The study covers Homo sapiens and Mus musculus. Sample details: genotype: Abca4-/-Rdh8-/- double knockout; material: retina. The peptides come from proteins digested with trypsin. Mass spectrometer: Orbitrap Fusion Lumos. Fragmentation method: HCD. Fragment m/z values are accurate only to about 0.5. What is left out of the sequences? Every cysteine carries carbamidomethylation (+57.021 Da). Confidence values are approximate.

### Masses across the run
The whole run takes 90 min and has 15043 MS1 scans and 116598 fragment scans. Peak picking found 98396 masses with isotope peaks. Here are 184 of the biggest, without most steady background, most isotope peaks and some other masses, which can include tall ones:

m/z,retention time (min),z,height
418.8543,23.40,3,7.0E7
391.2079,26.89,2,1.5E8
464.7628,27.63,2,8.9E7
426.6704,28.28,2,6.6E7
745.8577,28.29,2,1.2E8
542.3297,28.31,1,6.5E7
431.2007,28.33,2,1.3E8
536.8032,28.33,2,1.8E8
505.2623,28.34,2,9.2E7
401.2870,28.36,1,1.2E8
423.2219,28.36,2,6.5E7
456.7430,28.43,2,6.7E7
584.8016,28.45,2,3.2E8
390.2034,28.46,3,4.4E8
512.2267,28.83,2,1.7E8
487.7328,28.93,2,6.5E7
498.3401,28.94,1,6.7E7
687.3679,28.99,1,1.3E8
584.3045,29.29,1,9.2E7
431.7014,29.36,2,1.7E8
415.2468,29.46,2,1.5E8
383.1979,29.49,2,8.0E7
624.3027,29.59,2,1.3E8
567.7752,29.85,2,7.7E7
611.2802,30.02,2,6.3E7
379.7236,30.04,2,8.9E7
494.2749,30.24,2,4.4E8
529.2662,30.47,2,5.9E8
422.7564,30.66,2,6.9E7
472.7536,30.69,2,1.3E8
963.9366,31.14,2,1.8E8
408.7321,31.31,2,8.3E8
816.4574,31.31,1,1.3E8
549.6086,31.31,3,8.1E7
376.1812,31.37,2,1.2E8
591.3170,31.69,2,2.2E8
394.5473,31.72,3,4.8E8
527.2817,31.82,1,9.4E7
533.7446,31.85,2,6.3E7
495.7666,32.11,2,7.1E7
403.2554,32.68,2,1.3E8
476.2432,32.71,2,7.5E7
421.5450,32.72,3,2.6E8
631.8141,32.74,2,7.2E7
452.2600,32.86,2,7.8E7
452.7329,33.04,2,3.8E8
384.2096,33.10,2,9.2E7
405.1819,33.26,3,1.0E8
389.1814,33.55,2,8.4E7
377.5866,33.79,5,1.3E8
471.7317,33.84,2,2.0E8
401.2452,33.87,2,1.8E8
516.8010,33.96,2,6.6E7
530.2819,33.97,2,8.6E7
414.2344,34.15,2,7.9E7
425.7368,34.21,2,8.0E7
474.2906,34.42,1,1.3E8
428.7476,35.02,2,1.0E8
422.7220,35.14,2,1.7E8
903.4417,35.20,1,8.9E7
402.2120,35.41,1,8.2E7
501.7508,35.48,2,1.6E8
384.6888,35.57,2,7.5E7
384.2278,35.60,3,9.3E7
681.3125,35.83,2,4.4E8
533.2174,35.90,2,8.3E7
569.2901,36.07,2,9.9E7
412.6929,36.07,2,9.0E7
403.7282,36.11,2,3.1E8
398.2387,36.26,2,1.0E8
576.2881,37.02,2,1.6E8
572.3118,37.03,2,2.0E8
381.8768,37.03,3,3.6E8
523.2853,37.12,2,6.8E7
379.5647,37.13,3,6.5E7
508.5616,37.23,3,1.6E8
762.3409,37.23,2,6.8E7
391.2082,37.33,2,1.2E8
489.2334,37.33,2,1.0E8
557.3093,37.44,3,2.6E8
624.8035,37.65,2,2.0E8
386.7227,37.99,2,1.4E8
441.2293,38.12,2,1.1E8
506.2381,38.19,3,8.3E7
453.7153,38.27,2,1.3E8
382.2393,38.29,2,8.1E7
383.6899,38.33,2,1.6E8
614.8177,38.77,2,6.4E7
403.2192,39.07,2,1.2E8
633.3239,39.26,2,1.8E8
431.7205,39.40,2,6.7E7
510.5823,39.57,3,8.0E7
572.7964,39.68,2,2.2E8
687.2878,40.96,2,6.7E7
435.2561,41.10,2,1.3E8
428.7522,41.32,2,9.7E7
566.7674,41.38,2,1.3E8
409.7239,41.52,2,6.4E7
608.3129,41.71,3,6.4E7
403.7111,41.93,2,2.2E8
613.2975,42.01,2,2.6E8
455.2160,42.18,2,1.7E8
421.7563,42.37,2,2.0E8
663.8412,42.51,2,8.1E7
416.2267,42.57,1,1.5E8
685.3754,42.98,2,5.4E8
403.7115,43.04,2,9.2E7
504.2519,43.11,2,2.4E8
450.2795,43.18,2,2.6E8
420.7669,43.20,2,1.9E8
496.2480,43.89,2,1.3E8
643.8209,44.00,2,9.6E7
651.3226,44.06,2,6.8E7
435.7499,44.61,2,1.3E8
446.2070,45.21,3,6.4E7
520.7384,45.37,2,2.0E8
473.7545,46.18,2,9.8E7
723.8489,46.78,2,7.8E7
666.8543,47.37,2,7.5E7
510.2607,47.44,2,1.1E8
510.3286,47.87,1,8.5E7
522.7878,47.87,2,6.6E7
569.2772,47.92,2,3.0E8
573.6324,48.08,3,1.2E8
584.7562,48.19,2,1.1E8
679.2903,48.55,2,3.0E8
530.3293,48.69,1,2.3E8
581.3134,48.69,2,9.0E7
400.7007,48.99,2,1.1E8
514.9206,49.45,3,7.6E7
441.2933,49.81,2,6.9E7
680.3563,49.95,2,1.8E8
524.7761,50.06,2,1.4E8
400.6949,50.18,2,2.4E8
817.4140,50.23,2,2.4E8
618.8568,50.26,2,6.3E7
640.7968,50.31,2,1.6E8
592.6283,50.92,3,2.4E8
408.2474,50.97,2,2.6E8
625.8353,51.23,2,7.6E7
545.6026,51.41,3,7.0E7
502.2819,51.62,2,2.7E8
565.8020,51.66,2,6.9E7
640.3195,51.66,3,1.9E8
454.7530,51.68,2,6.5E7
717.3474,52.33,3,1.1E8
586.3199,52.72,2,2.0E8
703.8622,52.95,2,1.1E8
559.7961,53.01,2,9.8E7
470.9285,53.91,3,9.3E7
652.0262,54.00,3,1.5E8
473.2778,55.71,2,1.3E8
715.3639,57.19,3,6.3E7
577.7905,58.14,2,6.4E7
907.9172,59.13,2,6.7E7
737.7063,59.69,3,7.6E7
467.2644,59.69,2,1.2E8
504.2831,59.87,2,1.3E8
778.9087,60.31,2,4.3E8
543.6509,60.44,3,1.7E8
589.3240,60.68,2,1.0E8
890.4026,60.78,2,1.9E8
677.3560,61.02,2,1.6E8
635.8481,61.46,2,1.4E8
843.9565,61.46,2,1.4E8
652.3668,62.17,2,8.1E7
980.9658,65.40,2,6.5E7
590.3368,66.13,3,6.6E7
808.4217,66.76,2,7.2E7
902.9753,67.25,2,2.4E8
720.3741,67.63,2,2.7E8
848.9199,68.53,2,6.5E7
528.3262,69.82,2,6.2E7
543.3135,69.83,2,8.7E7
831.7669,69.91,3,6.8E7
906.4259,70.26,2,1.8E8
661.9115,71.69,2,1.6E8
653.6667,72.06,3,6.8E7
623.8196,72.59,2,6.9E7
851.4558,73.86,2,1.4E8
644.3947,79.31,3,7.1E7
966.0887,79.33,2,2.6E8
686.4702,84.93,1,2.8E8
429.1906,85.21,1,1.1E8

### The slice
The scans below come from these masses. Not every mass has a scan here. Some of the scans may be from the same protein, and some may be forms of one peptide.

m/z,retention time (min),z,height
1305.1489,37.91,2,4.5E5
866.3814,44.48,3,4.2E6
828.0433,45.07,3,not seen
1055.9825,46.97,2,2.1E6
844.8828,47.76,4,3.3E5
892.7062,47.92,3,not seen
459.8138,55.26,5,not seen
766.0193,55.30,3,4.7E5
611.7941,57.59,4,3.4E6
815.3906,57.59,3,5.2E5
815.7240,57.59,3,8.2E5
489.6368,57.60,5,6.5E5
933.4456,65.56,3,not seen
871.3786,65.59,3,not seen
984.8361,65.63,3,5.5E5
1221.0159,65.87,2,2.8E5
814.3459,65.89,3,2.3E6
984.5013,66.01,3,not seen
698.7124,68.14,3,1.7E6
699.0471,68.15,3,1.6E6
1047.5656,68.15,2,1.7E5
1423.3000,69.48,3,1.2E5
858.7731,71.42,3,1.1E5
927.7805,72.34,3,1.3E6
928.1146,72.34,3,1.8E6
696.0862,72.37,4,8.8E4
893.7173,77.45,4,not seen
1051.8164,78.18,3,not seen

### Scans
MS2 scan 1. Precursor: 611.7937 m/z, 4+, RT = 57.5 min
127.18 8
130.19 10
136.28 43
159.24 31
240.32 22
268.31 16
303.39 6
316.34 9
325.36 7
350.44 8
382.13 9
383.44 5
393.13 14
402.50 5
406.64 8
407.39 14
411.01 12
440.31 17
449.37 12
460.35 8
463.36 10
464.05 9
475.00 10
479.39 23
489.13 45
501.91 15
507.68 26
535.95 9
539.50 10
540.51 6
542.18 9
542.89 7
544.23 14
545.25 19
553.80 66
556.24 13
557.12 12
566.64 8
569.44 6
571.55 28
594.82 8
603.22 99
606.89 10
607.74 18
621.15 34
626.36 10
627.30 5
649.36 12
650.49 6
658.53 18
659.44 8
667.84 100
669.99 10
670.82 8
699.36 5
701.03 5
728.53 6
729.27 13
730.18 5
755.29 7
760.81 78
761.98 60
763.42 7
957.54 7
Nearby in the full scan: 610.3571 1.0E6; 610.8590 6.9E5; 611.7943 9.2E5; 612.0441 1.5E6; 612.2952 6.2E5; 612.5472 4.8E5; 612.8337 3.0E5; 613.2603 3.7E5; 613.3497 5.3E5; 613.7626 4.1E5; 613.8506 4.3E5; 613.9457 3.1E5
Labelled peaks: y3 (440.31), y4 (626.36), y7(2+) (460.35), y8(2+) (489.13), y10(2+) (603.22), y10(3+) (402.50), y12(2+) (760.81), y13(3+) (545.25), b6 (699.36), b6(2+) (350.44), b7(2+) (406.64), b8(2+) (463.36), b9(2+) (556.24), b10(2+) (621.15), y11-H2O(2+) (658.53), immonium Y (136.28), immonium W (159.24), y4 isotope (627.30)
Ranked matches:
1. YPGDHELLWEVEGVGHWHQR (99%)

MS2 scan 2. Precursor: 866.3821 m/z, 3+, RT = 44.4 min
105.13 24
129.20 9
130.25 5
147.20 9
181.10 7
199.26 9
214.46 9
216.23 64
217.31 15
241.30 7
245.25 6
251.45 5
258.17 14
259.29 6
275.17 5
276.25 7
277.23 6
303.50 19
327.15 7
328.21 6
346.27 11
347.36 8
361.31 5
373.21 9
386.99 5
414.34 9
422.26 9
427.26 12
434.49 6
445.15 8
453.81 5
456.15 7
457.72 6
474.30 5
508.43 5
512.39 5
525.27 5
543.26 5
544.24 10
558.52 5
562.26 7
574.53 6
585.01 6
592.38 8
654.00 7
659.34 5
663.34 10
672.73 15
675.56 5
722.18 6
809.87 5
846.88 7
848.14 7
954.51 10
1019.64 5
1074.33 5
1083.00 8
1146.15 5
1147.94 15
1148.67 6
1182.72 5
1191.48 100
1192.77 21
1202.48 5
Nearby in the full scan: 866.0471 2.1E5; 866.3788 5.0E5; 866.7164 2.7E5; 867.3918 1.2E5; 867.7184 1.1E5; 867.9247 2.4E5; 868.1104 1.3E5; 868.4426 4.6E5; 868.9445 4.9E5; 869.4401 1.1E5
Labelled peaks: y1 (147.20), y2 (276.25), y4 (434.49), y5 (562.26), y6 (663.34), y11(2+) (659.34), y17(2+) (954.51), y19(2+) (1083.00), y20(2+) (1147.94), y21(2+) (1191.48), b2 (216.23), y1-H2O (129.20), y2-H2O (258.17), b2-NH3 (199.26), b4-H2O (414.34), b5-H2O (543.26), a3 (275.17), b5-NH3 or y5-H2O (544.24)
Ranked matches:
1. SQSEEQSEASSEHLEQFTQSAEK as its M+1 isotope (80%)
2. SQSEEQ[+0.9840]SEASSEHLEQFTQSAEK (5%)
3. something unlisted (15%)

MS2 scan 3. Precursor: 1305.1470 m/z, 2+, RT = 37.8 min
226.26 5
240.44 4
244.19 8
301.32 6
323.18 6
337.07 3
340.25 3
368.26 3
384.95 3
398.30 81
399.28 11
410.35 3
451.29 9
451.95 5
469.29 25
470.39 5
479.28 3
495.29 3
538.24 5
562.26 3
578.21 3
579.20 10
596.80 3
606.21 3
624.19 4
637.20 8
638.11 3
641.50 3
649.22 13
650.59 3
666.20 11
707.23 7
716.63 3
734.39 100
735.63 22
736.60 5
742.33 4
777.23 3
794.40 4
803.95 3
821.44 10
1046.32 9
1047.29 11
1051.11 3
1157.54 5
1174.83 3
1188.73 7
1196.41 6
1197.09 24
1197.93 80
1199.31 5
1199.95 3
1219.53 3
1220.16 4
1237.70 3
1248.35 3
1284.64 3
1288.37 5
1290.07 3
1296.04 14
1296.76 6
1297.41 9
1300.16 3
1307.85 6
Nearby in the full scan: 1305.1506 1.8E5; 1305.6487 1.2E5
Labelled peaks: y2 (244.19), y3 (301.32), y4 (398.30), y5 (469.29), y7 (637.20), y8 (734.39), y9 (821.44), y12 (1046.32), y23(2+) (1197.09), b5 (410.35), b6 (538.24), b7 (666.20), b8 (794.40), y5-H2O (451.29), y13-NH3 (1157.54), y14-H2O (1284.64), b7-NH3 (649.22), b8-NH3 (777.23), y4 isotope (399.28), y5 isotope (470.39), y7 isotope (638.11)
Ranked matches:
1. GGTPPQQQQQQQQQPGASPPAAPGPK as its M+1 isotope (80%)
2. something unlisted (20%)

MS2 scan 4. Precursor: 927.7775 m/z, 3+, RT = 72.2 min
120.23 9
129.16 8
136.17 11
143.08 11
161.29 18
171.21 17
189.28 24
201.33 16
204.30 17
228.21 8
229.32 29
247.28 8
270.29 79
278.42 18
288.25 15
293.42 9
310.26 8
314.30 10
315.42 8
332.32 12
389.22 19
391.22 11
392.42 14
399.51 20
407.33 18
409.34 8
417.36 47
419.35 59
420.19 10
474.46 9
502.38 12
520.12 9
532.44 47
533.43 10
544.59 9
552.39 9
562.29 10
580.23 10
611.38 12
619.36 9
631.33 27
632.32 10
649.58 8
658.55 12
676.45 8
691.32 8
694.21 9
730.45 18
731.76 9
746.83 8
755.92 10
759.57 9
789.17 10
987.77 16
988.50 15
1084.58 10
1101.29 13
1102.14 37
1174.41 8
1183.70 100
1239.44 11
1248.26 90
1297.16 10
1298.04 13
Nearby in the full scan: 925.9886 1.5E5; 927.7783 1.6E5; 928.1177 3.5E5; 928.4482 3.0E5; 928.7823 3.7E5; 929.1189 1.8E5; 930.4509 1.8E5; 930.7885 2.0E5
Labelled peaks: y2 (204.30), y3 (332.32), y4 (419.35), y5 (532.44), y7 (730.45), y12(2+) (611.38), y14(2+) (755.92), y23(2+) (1297.16), b2 (189.28), b3 (288.25), b4 (417.36), b5 (580.23), y3-H2O (314.30), y21-H2O(2+) (1174.41), b2-H2O (171.21), b3-H2O (270.29), b6-H2O (676.45), a2 (161.29), a5 (552.39), immonium F (120.23), immonium Y (136.17), y4 isotope (420.19), y5 isotope (533.43)
Ranked matches:
1. STVEYNIFEGMECHGSPLVVISQGK (99%)

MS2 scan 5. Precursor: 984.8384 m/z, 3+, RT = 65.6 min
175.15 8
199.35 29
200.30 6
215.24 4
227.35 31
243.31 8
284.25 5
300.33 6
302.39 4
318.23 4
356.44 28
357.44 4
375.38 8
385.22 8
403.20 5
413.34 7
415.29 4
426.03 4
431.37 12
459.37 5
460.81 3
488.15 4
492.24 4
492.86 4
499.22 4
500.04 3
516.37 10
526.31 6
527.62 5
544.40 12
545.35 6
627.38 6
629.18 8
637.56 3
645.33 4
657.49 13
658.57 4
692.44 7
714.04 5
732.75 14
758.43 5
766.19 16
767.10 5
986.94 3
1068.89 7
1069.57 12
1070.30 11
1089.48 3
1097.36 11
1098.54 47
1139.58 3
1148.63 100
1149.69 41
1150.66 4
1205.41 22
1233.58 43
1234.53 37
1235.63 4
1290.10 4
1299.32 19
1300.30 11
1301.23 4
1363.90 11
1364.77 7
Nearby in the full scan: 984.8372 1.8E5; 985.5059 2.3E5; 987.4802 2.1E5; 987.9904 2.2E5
Labelled peaks: y1 (175.15), y6 (692.44), y20(2+) (1097.36), y21(3+) (766.19), y23(2+) (1233.58), b2 (227.35), b3 (356.44), b5 (544.40), b6 (657.49), b7 (758.43), b11 (1098.54), b5-H2O (526.31), a2 (199.35), a5 (516.37), b3 isotope (357.44), b6 isotope (658.57)
Ranked matches:
1. ILEMGITGPEGHALSRPEELEAEAVFR as its M+1 isotope (50%)
2. ILEMGITGPEGHALSR[+0.9840]PEELEAEAVFR (10%)
3. something unlisted (40%)
The extra dalton could be deamidation or an isotope peak.

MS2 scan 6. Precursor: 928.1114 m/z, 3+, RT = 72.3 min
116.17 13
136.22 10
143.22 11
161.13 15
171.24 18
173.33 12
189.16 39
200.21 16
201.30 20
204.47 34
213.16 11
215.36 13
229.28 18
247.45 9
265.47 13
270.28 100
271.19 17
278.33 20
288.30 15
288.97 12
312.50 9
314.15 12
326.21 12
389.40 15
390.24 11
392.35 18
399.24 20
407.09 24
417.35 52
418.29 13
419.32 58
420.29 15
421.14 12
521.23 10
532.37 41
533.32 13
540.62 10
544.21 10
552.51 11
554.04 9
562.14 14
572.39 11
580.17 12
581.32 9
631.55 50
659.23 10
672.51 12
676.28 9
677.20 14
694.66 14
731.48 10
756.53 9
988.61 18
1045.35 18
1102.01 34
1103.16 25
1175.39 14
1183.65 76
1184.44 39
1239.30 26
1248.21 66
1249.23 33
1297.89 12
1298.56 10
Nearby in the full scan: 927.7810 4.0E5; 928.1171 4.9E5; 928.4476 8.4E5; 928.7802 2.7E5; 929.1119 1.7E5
Labelled peaks: -
Ranked matches: no reliable match

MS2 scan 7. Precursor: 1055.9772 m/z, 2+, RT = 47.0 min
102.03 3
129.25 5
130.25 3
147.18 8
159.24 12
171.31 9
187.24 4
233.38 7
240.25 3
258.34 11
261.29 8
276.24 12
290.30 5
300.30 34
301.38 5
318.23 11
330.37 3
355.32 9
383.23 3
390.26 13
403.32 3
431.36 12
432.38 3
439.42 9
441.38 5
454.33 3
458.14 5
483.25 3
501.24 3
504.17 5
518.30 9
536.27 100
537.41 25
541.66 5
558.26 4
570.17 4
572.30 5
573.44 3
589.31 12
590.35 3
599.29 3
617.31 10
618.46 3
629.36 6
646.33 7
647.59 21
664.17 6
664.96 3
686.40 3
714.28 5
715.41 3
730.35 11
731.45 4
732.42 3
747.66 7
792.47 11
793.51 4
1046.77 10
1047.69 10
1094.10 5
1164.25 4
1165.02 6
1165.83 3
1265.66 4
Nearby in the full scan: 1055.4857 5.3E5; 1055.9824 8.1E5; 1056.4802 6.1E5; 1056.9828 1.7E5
Labelled peaks: y1 (147.18), y2 (276.24), y3 (439.42), y4 (536.27), y6 (792.47), y11 (1265.66), b2 (171.31), b3 (300.30), b4 (431.36), b5 (617.31), y1-H2O (129.25), y2-H2O (258.34), y4-H2O (518.30), y5-H2O (646.33), b5-H2O (599.29), b6-H2O (714.28), a4 (403.32), a5 (589.31), prec-H2O(2+) (1046.77), immonium W (159.24), b4 isotope (432.38), y4 isotope (537.41), b5 isotope (618.46), y6 isotope (793.51)
Ranked matches:
1. LGEMWN[+0.9840]NTAADDKQPYEK (65%)
2. LGEMWNNTAADDKQPYEK as its M+1 isotope (20%)
3. LGEMWNN[+0.9840]TAADDKQPYEK (15%)

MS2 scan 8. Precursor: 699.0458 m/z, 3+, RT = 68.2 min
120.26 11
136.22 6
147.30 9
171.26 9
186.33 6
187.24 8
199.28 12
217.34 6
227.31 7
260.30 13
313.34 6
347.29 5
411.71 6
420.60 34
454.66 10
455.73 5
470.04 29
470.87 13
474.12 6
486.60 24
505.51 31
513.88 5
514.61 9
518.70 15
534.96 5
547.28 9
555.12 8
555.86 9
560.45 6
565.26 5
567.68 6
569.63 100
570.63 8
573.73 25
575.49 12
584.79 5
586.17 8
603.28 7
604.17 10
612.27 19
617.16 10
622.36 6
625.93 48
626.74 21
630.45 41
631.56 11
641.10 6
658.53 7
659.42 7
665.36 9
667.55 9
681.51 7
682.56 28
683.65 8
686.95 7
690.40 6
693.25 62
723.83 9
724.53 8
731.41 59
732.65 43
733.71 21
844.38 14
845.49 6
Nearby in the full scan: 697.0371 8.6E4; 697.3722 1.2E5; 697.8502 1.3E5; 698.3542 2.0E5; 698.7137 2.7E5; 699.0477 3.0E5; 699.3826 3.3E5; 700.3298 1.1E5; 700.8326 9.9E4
Labelled peaks: y1 (147.30), y2 (260.30), y4 (486.60), y6 (630.45), y7 (731.41), y18(3+) (665.36), b2 (199.28), b7(2+) (420.60), b8(2+) (470.04), b9(2+) (505.51), b10(2+) (569.63), b11(2+) (625.93), b12(2+) (682.56), b11-H2O(2+) (617.16), a2 (171.26), y8 or b16-H2O(2+) (844.38), immonium F (120.26), y6 isotope (631.56)
Ranked matches:
1. TPFQVEHVAQLLTGSPELK as its M+1 isotope (85%)
2. something unlisted (15%)

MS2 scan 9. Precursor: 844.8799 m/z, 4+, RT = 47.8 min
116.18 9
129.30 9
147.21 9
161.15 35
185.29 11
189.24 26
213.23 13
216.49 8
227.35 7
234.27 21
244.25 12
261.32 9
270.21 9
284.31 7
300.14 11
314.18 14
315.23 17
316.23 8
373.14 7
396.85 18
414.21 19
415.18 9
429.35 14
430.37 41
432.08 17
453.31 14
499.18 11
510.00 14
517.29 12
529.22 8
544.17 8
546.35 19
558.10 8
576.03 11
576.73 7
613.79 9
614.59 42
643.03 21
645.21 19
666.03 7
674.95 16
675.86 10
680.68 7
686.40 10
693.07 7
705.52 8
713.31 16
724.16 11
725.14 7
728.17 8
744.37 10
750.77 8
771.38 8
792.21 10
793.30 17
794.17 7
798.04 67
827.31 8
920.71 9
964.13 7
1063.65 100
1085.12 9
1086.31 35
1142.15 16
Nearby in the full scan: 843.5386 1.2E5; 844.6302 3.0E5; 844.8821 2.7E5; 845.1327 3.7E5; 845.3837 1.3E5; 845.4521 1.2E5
Labelled peaks: y1 (147.21), y2 (234.27), y4 (430.37), y5 (517.29), y7 (744.37), y18(2+) (964.13), y21(2+) (1142.15), b2 (189.24), b22(3+) (792.21), y3-H2O (315.23), b7-H2O (686.40), a2 (161.15), y17(2+) or y25(3+) (920.71)
Ranked matches:
1. TSPDTDSEM[+15.9949]LIDQSPSDDKGHTEENLSPVSK as its M+1 isotope (80%)
2. TSPDTDSEM[+15.9949]LIDQ[+0.9840]SPSDDKGHTEENLSPVSK (5%)
3. something unlisted (15%)
The extra dalton could be deamidation or an isotope peak.

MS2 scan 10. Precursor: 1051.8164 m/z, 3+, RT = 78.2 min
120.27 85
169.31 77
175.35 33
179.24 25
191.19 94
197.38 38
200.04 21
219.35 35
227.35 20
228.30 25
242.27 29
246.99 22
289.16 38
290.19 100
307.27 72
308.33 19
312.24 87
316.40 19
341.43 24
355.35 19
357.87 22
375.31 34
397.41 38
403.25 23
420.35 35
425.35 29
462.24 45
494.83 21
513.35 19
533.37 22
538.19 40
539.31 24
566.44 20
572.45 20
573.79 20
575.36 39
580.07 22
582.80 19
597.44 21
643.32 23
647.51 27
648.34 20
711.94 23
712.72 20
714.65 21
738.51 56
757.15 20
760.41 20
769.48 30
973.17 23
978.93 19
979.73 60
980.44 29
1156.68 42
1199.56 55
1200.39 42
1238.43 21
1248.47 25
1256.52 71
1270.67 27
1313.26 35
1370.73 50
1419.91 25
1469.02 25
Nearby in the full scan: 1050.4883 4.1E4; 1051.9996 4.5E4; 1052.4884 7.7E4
Labelled peaks: y1 (175.35), y3 (375.31), y4 (462.24), y5 (575.36), y6 (738.51), y10 (1156.68), y11 (1270.67), y20(2+) (1199.56), y21(2+) (1256.52), y24(2+) (1419.91), b2 (219.35), b3 (316.40), b6 (643.32), a2 (191.19), y13(2+) or b13(2+) (757.15), immonium F (120.27)
Ranked matches:
1. AFPVDLLDNCTHEELENSSEDYLSSLR (90%)

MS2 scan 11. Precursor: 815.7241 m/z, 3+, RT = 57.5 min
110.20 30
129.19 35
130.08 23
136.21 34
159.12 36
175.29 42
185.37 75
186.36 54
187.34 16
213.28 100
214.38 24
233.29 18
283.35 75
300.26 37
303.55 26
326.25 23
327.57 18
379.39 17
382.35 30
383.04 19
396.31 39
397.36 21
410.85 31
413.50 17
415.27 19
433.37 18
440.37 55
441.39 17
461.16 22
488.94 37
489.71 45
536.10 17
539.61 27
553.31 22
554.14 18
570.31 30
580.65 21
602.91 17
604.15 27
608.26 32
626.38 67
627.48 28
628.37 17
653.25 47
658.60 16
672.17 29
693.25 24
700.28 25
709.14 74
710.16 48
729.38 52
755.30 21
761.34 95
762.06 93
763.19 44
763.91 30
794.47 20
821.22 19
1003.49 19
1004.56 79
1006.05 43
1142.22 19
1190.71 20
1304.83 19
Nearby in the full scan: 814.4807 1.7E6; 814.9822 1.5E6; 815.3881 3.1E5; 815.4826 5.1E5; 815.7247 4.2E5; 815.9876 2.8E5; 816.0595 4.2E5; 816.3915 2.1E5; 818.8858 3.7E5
Labelled peaks: y1 (175.29), y3 (440.37), y4 (626.38), y5(2+) (382.35), y6(2+) (410.85), y8(2+) (488.94), y10(2+) (602.91), y19(3+) (761.34), b4 (433.37), b5 (570.31), y11-H2O(2+) (658.60), b3-H2O (300.26), b4-H2O (415.27), b7-H2O (794.47), a2 (233.29), y9(2+) or b5-NH3 (553.31), immonium H (110.20), immonium Y (136.21), immonium W (159.12), y3 isotope (441.39), y4 isotope (627.48)
Ranked matches:
1. YPGDHELLWEVEGVGHWHQR as its M+1 isotope (90%)

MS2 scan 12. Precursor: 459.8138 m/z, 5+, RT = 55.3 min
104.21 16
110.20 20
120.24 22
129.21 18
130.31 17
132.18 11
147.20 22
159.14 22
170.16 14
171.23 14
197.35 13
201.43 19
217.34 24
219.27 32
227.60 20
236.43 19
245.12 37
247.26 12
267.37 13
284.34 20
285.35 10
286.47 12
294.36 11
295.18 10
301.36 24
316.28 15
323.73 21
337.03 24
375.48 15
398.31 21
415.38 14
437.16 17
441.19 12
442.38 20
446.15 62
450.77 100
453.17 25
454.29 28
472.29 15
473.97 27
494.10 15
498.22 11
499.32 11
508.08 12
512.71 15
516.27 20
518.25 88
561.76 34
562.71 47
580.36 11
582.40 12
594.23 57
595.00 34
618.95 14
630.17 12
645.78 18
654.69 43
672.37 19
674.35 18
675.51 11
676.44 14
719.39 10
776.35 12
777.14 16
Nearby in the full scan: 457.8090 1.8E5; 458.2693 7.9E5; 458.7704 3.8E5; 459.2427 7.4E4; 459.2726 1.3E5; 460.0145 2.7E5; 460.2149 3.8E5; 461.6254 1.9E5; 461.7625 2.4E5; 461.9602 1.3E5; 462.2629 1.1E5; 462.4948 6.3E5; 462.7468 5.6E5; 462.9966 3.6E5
Labelled peaks: y1 (147.20), y2 (294.36), y9(2+) (562.71), y10(2+) (618.95), y11(2+) (654.69), y13(2+) (776.35), y13(3+) (518.25), y14(3+) (561.76), y15(3+) (594.23), b3 (415.38), b4 (516.27), y1-H2O (129.21), immonium M (104.21), immonium H (110.20), immonium F (120.24), immonium W (159.14)
Ranked matches:
1. WNNTPMDEALHFGHHDVFK (99%)

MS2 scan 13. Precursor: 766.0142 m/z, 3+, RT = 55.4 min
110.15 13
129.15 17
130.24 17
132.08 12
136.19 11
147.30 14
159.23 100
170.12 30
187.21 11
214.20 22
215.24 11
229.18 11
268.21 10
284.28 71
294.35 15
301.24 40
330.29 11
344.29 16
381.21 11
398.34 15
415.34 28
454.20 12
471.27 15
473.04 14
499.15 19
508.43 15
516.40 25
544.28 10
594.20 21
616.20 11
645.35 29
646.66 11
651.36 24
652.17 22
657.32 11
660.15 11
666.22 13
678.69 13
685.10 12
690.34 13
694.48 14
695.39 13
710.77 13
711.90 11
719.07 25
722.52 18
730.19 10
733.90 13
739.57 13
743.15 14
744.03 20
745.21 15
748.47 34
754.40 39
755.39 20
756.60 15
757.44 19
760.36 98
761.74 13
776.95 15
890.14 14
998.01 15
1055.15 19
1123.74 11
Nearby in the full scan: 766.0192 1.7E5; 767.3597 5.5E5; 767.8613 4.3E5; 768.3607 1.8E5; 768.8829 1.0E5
Labelled peaks: y1 (147.30), y2 (294.35), y4 (508.43), y5 (645.35), y9 (1123.74), y12(2+) (719.07), y15(3+) (594.20), y17(2+) (998.01), y18(2+) (1055.15), b2 (301.24), b3 (415.34), b4 (516.40), b13(2+) (757.44), y1-H2O (129.15), b2-NH3 (284.28), b3-NH3 (398.34), b13-H2O(2+) (748.47), immonium H (110.15), immonium W (159.23)
Ranked matches:
1. WNNTPMDEALHFGHHDVFK as its M+1 isotope (80%)
2. something unlisted (20%)

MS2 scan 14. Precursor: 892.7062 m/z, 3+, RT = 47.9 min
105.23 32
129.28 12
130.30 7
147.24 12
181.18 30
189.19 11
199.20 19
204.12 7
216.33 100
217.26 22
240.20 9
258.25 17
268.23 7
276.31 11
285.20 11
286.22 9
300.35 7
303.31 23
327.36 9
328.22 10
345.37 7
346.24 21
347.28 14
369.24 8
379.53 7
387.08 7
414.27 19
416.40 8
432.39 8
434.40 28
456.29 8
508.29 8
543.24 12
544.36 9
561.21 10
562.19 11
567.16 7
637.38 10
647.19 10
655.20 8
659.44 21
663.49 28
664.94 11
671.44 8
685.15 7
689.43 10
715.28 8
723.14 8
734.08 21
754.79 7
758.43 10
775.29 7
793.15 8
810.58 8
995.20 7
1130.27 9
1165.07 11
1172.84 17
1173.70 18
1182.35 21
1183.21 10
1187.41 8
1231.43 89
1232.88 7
Labelled peaks: y1 (147.24), y2 (276.31), y3 (347.28), y4 (434.40), y6 (663.49), y7 (810.58), y11(2+) (659.44), y21(2+) (1231.43), b2 (216.33), b3 (303.31), b4 (432.39), b5 (561.21), b6 (689.43), b6(2+) (345.37), y1-H2O (129.28), y2-H2O (258.25), y4-H2O (416.40), y21-H3PO4(2+) (1182.35), b2-NH3 (199.20), b3-H2O (285.20), b4-H2O (414.27), b7-H2O (758.43), b11-H3PO4(2+) (567.16), b6-H2O or b12-H2O(2+) (671.44)
Ranked matches:
1. SQSEEQSEASS[+79.9663]EHLEQFTQSAEK (50%)
2. SQSEEQS[+79.9663]EASSEHLEQFTQSAEK (25%)
3. SQSEEQSEAS[+79.9663]SEHLEQFTQSAEK (20%)
Localization is not certain.

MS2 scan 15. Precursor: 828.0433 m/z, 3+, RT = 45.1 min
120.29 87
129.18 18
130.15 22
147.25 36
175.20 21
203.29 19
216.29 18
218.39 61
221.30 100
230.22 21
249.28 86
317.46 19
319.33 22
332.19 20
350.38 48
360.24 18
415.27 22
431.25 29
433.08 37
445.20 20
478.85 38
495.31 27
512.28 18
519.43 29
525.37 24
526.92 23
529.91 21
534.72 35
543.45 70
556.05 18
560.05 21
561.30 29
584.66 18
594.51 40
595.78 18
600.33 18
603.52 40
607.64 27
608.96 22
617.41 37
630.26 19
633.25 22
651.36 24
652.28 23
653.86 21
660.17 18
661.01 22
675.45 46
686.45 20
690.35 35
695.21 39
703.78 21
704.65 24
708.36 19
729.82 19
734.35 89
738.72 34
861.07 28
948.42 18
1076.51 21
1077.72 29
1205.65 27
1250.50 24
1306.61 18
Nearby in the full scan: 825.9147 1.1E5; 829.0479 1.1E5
Labelled peaks: y1 (147.25), y2 (218.39), y3 (317.46), y4 (431.25), y4(2+) (216.29), y6 (675.45), y9(2+) (495.31), y10 (1076.51), y12 (1250.50), b8(2+) (478.85), b9(2+) (543.45), b11(2+) (660.17), b12(2+) (703.78), b16(3+) (603.52), y1-NH3 (130.15), b11-H2O(2+) (651.36), a1 or y1-H2O (129.18), immonium F (120.29)
Ranked matches:
1. [+43.0058]-IGKHFQDSEFSSSQGEDENVAK (35%)
2. IGK[+43.0058]HFQDSEFSSSQGEDENVAK (35%)
3. something unlisted (30%)
Localization is not certain.

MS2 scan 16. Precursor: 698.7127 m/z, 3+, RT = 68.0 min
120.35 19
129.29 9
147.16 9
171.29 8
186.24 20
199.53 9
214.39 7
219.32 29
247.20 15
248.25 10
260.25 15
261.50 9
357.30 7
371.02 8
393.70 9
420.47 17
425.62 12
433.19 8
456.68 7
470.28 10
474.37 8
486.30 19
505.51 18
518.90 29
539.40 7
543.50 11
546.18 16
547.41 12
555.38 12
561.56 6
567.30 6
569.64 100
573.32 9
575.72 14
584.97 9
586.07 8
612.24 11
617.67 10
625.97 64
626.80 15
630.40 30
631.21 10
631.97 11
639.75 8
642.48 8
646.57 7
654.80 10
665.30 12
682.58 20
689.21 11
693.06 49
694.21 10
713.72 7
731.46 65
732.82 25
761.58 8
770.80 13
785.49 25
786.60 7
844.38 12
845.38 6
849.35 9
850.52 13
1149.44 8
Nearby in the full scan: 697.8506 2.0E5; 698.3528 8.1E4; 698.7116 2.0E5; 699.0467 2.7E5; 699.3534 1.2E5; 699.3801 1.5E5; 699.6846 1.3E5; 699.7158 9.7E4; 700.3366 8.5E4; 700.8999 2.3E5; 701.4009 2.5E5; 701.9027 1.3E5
Labelled peaks: y1 (147.16), y2 (260.25), y4 (486.30), y6 (630.40), y7 (731.46), y10(2+) (543.50), y18(3+) (665.30), b4 (474.37), b7(2+) (420.47), b9(2+) (505.51), b10(2+) (569.64), b11(2+) (625.97), b12(2+) (682.58), b13(2+) (732.82), b5-H2O or y5-H2O (555.38), y5 or b5 (573.32), y8 or b16-H2O(2+) (844.38), prec-H2O(3+) (693.06), y6 isotope (631.21)
Ranked matches:
1. TPFQVEHVAQLLTGSPELK (99%)

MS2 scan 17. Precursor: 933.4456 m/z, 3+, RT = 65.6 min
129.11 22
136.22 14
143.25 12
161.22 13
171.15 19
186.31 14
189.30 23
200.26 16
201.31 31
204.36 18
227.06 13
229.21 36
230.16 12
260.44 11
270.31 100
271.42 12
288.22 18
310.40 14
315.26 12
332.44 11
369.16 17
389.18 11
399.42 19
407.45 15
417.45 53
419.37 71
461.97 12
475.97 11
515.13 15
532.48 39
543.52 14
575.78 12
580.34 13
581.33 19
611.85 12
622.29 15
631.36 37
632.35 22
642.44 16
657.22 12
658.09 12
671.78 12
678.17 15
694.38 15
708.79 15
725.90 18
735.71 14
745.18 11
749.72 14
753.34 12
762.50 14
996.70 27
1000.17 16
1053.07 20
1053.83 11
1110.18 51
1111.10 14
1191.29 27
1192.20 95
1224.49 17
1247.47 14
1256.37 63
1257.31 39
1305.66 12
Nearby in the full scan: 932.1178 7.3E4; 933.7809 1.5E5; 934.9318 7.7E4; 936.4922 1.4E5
Labelled peaks: y2 (204.36), y3 (332.44), y4 (419.37), y5 (532.48), y6 (631.36), y12(2+) (611.85), y21(2+) (1191.29), b2 (189.30), b3 (288.22), b4 (417.45), b5 (580.34), b6 (694.38), y2-H2O (186.31), y3-NH3 (315.26), b2-H2O (171.15), b3-H2O (270.31), b4-H2O (399.42), a2 (161.22), a3 (260.44), immonium Y (136.22)
Ranked matches:
1. STVEYNIFEGM[+15.9949]ECHGSPLVVISQGK as its M+1 isotope (30%)
2. something unlisted (70%)

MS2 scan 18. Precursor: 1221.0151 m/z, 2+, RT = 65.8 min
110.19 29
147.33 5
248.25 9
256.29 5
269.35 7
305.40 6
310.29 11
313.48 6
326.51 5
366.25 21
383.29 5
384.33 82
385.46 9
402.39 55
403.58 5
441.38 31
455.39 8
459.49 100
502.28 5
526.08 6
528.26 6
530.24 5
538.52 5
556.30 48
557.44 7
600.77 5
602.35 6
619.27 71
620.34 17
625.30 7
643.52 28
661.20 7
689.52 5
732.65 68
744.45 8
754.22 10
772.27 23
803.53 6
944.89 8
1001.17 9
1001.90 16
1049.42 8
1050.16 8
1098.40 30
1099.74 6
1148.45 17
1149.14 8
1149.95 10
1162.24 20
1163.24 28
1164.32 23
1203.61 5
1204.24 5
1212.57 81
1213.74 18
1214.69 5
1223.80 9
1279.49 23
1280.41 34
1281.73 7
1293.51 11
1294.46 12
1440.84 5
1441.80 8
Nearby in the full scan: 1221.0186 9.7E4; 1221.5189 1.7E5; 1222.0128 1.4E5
Labelled peaks: y1 (147.33), y2 (248.25), y3 (305.40), y4 (402.39), y5 (459.49), y6 (619.27), y7 (732.65), y12 (1279.49), y18(2+) (1001.17), y20(2+) (1098.40), b3 (384.33), b4 (441.38), b5 (556.30), b6 (643.52), b7 (772.27), b9 (1049.42), b11 (1293.51), b12 (1440.84), y6-NH3 (602.35), b3-H2O (366.25), b6-H2O (625.30), a5 (528.26), a7 (744.45), y14(2+) or b7-H2O (754.22), y11 or b21(2+) (1148.45), immonium H (110.19), b3 isotope (385.46), y4 isotope (403.58), b5 isotope (557.44), y6 isotope (620.34)
Ranked matches:
1. DMHGDSEYNIMFGPDICGPGTK (99%)

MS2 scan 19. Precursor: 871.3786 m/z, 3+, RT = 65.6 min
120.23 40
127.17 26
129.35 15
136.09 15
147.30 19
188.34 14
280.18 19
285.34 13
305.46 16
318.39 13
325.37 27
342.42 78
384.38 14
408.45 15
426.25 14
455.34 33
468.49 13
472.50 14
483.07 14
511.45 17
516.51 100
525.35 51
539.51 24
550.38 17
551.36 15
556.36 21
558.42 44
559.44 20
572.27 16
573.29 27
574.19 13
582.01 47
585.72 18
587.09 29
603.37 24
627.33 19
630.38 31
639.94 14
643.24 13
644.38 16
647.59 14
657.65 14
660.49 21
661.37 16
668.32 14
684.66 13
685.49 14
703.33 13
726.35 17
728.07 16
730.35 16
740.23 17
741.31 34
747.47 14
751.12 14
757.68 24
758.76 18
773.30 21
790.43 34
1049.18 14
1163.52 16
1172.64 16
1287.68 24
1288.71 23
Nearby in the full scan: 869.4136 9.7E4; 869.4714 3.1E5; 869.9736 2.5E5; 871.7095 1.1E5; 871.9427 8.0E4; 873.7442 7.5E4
Compared with scan 18, this peptide measures about 171.10 Da heavier. The peaks in common include that scan's b6 and y1. Moved by the same mass: that scan's y4 to 573.29 (y5 here), y5 to 630.38 (y6 here), y6 to 790.43 (y7 here).
Labelled peaks: y1 (147.30), y2 (318.39), y5 (573.29), y6 (630.38), y7 (790.43), y10(2+) (558.42), y11 (1172.64), y11(2+) (587.09), y12(2+) (660.49), y17(3+) (657.65), b6 (643.24), b8(2+) (468.49), b9(2+) (525.35), b10(2+) (582.01), b11(2+) (647.59), b5 or y5-NH3 (556.36), y7-NH3 or y14-H2O(2+) (773.30), immonium F (120.23), immonium Y (136.09), y5 isotope (574.19)
Ranked matches:
1. DMHGDSEYNIMFGPDICGPGTK[+43.0058]K (60%)
2. DMHGDSEYNIMFGPDICGPGTKK[+43.0058] (25%)
Localization is not certain.

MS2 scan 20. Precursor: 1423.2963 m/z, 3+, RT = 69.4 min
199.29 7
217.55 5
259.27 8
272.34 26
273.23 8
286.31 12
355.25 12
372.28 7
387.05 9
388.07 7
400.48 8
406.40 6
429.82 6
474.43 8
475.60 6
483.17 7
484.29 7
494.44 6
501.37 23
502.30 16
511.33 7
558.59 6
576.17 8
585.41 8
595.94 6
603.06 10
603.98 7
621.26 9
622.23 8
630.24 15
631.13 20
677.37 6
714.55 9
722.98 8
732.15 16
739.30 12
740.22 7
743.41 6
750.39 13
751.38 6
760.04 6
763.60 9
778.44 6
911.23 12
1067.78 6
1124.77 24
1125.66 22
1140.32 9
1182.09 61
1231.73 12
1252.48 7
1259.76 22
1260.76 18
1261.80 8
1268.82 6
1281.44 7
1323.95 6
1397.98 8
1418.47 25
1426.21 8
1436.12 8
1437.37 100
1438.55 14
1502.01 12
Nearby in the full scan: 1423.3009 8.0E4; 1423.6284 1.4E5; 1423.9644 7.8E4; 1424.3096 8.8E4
Labelled peaks: y2 (272.34), y3 (400.48), y4 (501.37), y5 (630.24), y6 (743.41), y6(2+) (372.28), y12(2+) (677.37), y14(2+) (763.60), y26(2+) (1436.12), b6 (621.26), b7 (750.39), y4-NH3 (484.29), b4-H2O (387.05), y20(2+) or y30(3+) (1124.77), b7 isotope (751.38)
Ranked matches:
1. TSESSEEFLEEEPEQGVIDFEDESGDKDAQPALETQPR (90%)

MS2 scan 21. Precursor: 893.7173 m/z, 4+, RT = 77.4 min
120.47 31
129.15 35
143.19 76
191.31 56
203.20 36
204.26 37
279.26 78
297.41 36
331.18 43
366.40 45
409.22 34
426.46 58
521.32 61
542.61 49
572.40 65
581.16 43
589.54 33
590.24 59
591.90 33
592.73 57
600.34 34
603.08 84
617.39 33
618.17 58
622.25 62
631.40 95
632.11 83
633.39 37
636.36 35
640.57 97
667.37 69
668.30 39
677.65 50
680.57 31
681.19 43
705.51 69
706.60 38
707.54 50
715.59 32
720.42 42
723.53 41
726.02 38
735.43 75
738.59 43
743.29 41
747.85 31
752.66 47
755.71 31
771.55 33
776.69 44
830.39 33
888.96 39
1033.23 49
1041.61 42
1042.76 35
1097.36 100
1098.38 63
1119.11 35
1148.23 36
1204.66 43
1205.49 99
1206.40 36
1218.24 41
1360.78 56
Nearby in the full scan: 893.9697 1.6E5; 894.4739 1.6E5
Labelled peaks: y5 (677.65), y10 (1204.66), y17(2+) (1033.23), y18(2+) (1097.36), b4 (409.22), b5 (572.40), b6 (735.43), b11(2+) (640.57)
Ranked matches:
1. IASHYYITNDTVQTYNQLLKPTLSEIELFR as its M+1 isotope (55%)
2. IASHYYITN[+0.9840]DTVQTYNQLLKPTLSEIELFR (10%)
3. IASHYYITNDTVQ[+0.9840]TYNQLLKPTLSEIELFR (5%)
4. IASHYYITNDTVQTYN[+0.9840]QLLKPTLSEIELFR (5%)
5. something unlisted (25%)

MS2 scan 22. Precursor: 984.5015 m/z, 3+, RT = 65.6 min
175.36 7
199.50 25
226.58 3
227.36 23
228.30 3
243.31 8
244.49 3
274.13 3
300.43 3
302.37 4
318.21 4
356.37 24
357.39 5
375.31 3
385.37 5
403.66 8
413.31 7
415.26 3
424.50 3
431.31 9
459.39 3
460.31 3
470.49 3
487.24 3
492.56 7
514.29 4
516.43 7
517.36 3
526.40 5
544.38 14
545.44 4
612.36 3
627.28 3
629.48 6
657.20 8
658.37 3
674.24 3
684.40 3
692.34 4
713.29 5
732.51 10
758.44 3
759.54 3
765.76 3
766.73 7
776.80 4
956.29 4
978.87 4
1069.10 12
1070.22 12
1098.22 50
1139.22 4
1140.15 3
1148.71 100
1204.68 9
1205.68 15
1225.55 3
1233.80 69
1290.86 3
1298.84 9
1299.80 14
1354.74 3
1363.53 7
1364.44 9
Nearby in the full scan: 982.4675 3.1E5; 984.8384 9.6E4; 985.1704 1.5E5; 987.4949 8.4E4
Labelled peaks: y1 (175.36), y4 (492.56), y17(2+) (956.29), y19(2+) (1069.10), y20(3+) (732.51), y22(2+) (1204.68), y24(2+) (1298.84), y25(2+) (1363.53), b2 (227.36), b3 (356.37), b5 (544.38), b5-H2O (526.40), a2 (199.50), b3 isotope (357.39), b5 isotope (545.44)
Ranked matches:
1. ILEMGITGPEGHALSRPEELEAEAVFR (99%)

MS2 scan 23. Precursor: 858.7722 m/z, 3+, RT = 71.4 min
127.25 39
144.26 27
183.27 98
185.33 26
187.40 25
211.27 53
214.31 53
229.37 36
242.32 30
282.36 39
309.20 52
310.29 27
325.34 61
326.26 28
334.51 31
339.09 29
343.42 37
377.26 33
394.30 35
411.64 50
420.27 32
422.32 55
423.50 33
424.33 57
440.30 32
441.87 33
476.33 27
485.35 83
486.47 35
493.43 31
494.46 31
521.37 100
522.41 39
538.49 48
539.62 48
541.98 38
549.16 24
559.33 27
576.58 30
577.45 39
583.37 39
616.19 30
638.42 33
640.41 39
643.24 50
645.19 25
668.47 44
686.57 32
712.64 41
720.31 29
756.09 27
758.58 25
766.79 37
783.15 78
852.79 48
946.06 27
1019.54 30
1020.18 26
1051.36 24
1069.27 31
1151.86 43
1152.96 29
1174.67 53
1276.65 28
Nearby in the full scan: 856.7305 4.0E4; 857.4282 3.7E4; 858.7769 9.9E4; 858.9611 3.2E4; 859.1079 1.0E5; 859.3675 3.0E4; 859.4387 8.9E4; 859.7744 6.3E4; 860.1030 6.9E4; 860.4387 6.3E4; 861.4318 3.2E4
Labelled peaks: y3 (420.27), y4 (583.37), y5 (720.31), y10 (1151.86), y16(2+) (852.79), b2 (229.37), b5 (538.49), b6(2+) (343.42), a1 (144.26), y10 isotope (1152.96)
Ranked matches:
1. K[+43.0058]GPLVFGEPIAASLGTDGTHYWSK (35%)
2. something unlisted (65%)

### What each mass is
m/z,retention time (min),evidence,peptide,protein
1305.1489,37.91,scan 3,GGTPPQQQQQQQQQPGASPPAAPGPK as its M+1 isotope (uncertain),"Gls, if the peptide is right"
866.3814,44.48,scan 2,SQSEEQSEASSEHLEQFTQSAEK as its M+1 isotope (modification uncertain),Fam169a
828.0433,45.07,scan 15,[+43.0058]-IGKHFQDSEFSSSQGEDENVAK (only a guess),"Fam169a, if the peptide is right"
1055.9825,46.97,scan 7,LGEMWN[+0.9840]NTAADDKQPYEK (modification uncertain),Hmgb1
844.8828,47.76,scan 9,TSPDTDSEM[+15.9949]LIDQSPSDDKGHTEENLSPVSK as its M+1 isotope (uncertain),Fam169a
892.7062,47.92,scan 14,SQSEEQSEASS[+79.9663]EHLEQFTQSAEK (site uncertain),Fam169a
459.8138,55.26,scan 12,WNNTPMDEALHFGHHDVFK,Gls
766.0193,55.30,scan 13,WNNTPMDEALHFGHHDVFK as its M+1 isotope (uncertain),"Gls, if the peptide is right"
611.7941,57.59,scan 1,YPGDHELLWEVEGVGHWHQR,Fam169a
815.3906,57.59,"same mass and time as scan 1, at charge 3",YPGDHELLWEVEGVGHWHQR,Fam169a
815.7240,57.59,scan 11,YPGDHELLWEVEGVGHWHQR as its M+1 isotope,Fam169a
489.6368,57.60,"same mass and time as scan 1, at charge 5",YPGDHELLWEVEGVGHWHQR,Fam169a
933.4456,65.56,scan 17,STVEYNIFEGM[+15.9949]ECHGSPLVVISQGK as its M+1 isotope (only a guess),"Crmp1, if the peptide is right"
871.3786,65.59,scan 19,DMHGDSEYNIMFGPDICGPGTK[+43.0058]K (site uncertain),Calr
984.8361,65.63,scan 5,ILEMGITGPEGHALSRPEELEAEAVFR as its M+1 isotope (uncertain),"Crmp1, if the peptide is right"
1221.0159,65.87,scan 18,DMHGDSEYNIMFGPDICGPGTK,Calr
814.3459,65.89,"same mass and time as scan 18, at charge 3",DMHGDSEYNIMFGPDICGPGTK,Calr
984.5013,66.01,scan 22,ILEMGITGPEGHALSRPEELEAEAVFR,Crmp1
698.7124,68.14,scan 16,TPFQVEHVAQLLTGSPELK,Dcps
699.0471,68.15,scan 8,TPFQVEHVAQLLTGSPELK as its M+1 isotope,Dcps
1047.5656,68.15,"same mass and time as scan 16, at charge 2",TPFQVEHVAQLLTGSPELK,Dcps
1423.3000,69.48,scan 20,TSESSEEFLEEEPEQGVIDFEDESGDKDAQPALETQPR,Fam169a
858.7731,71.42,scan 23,K[+43.0058]GPLVFGEPIAASLGTDGTHYWSK (only a guess),"Crmp1, if the peptide is right"
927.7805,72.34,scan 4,STVEYNIFEGMECHGSPLVVISQGK,Crmp1
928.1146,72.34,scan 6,unassigned,-
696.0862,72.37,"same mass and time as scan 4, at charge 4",STVEYNIFEGMECHGSPLVVISQGK,Crmp1
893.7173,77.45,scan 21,IASHYYITNDTVQTYNQLLKPTLSEIELFR as its M+1 isotope (uncertain),"Snrnp200, if the peptide is right"
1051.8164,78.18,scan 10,AFPVDLLDNCTHEELENSSEDYLSSLR,Fam169a

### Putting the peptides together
- Scans 1, 2, 9, 10, 11, 14 and 20: 5 peptides of Soluble lamin-associated protein of 75 kDa (Fam169a, Q5XG69). These scans cover residues 2-28, 232-251, 373-410, 486-516 and 604-626 of its 665 residues. Scan 15 may belong here too.
- Scans 4 and 22: 2 peptides of Dihydropyrimidinase-related protein 1 (Crmp1, P97427). These scans cover residues 212-238 and 427-451 of its 572 residues. Scans 5, 17 and 23 may belong here too.
- Scans 18 and 19: 2 peptides of Calreticulin (Calr, P14211). These scans cover residues 121-143 of its 416 residues.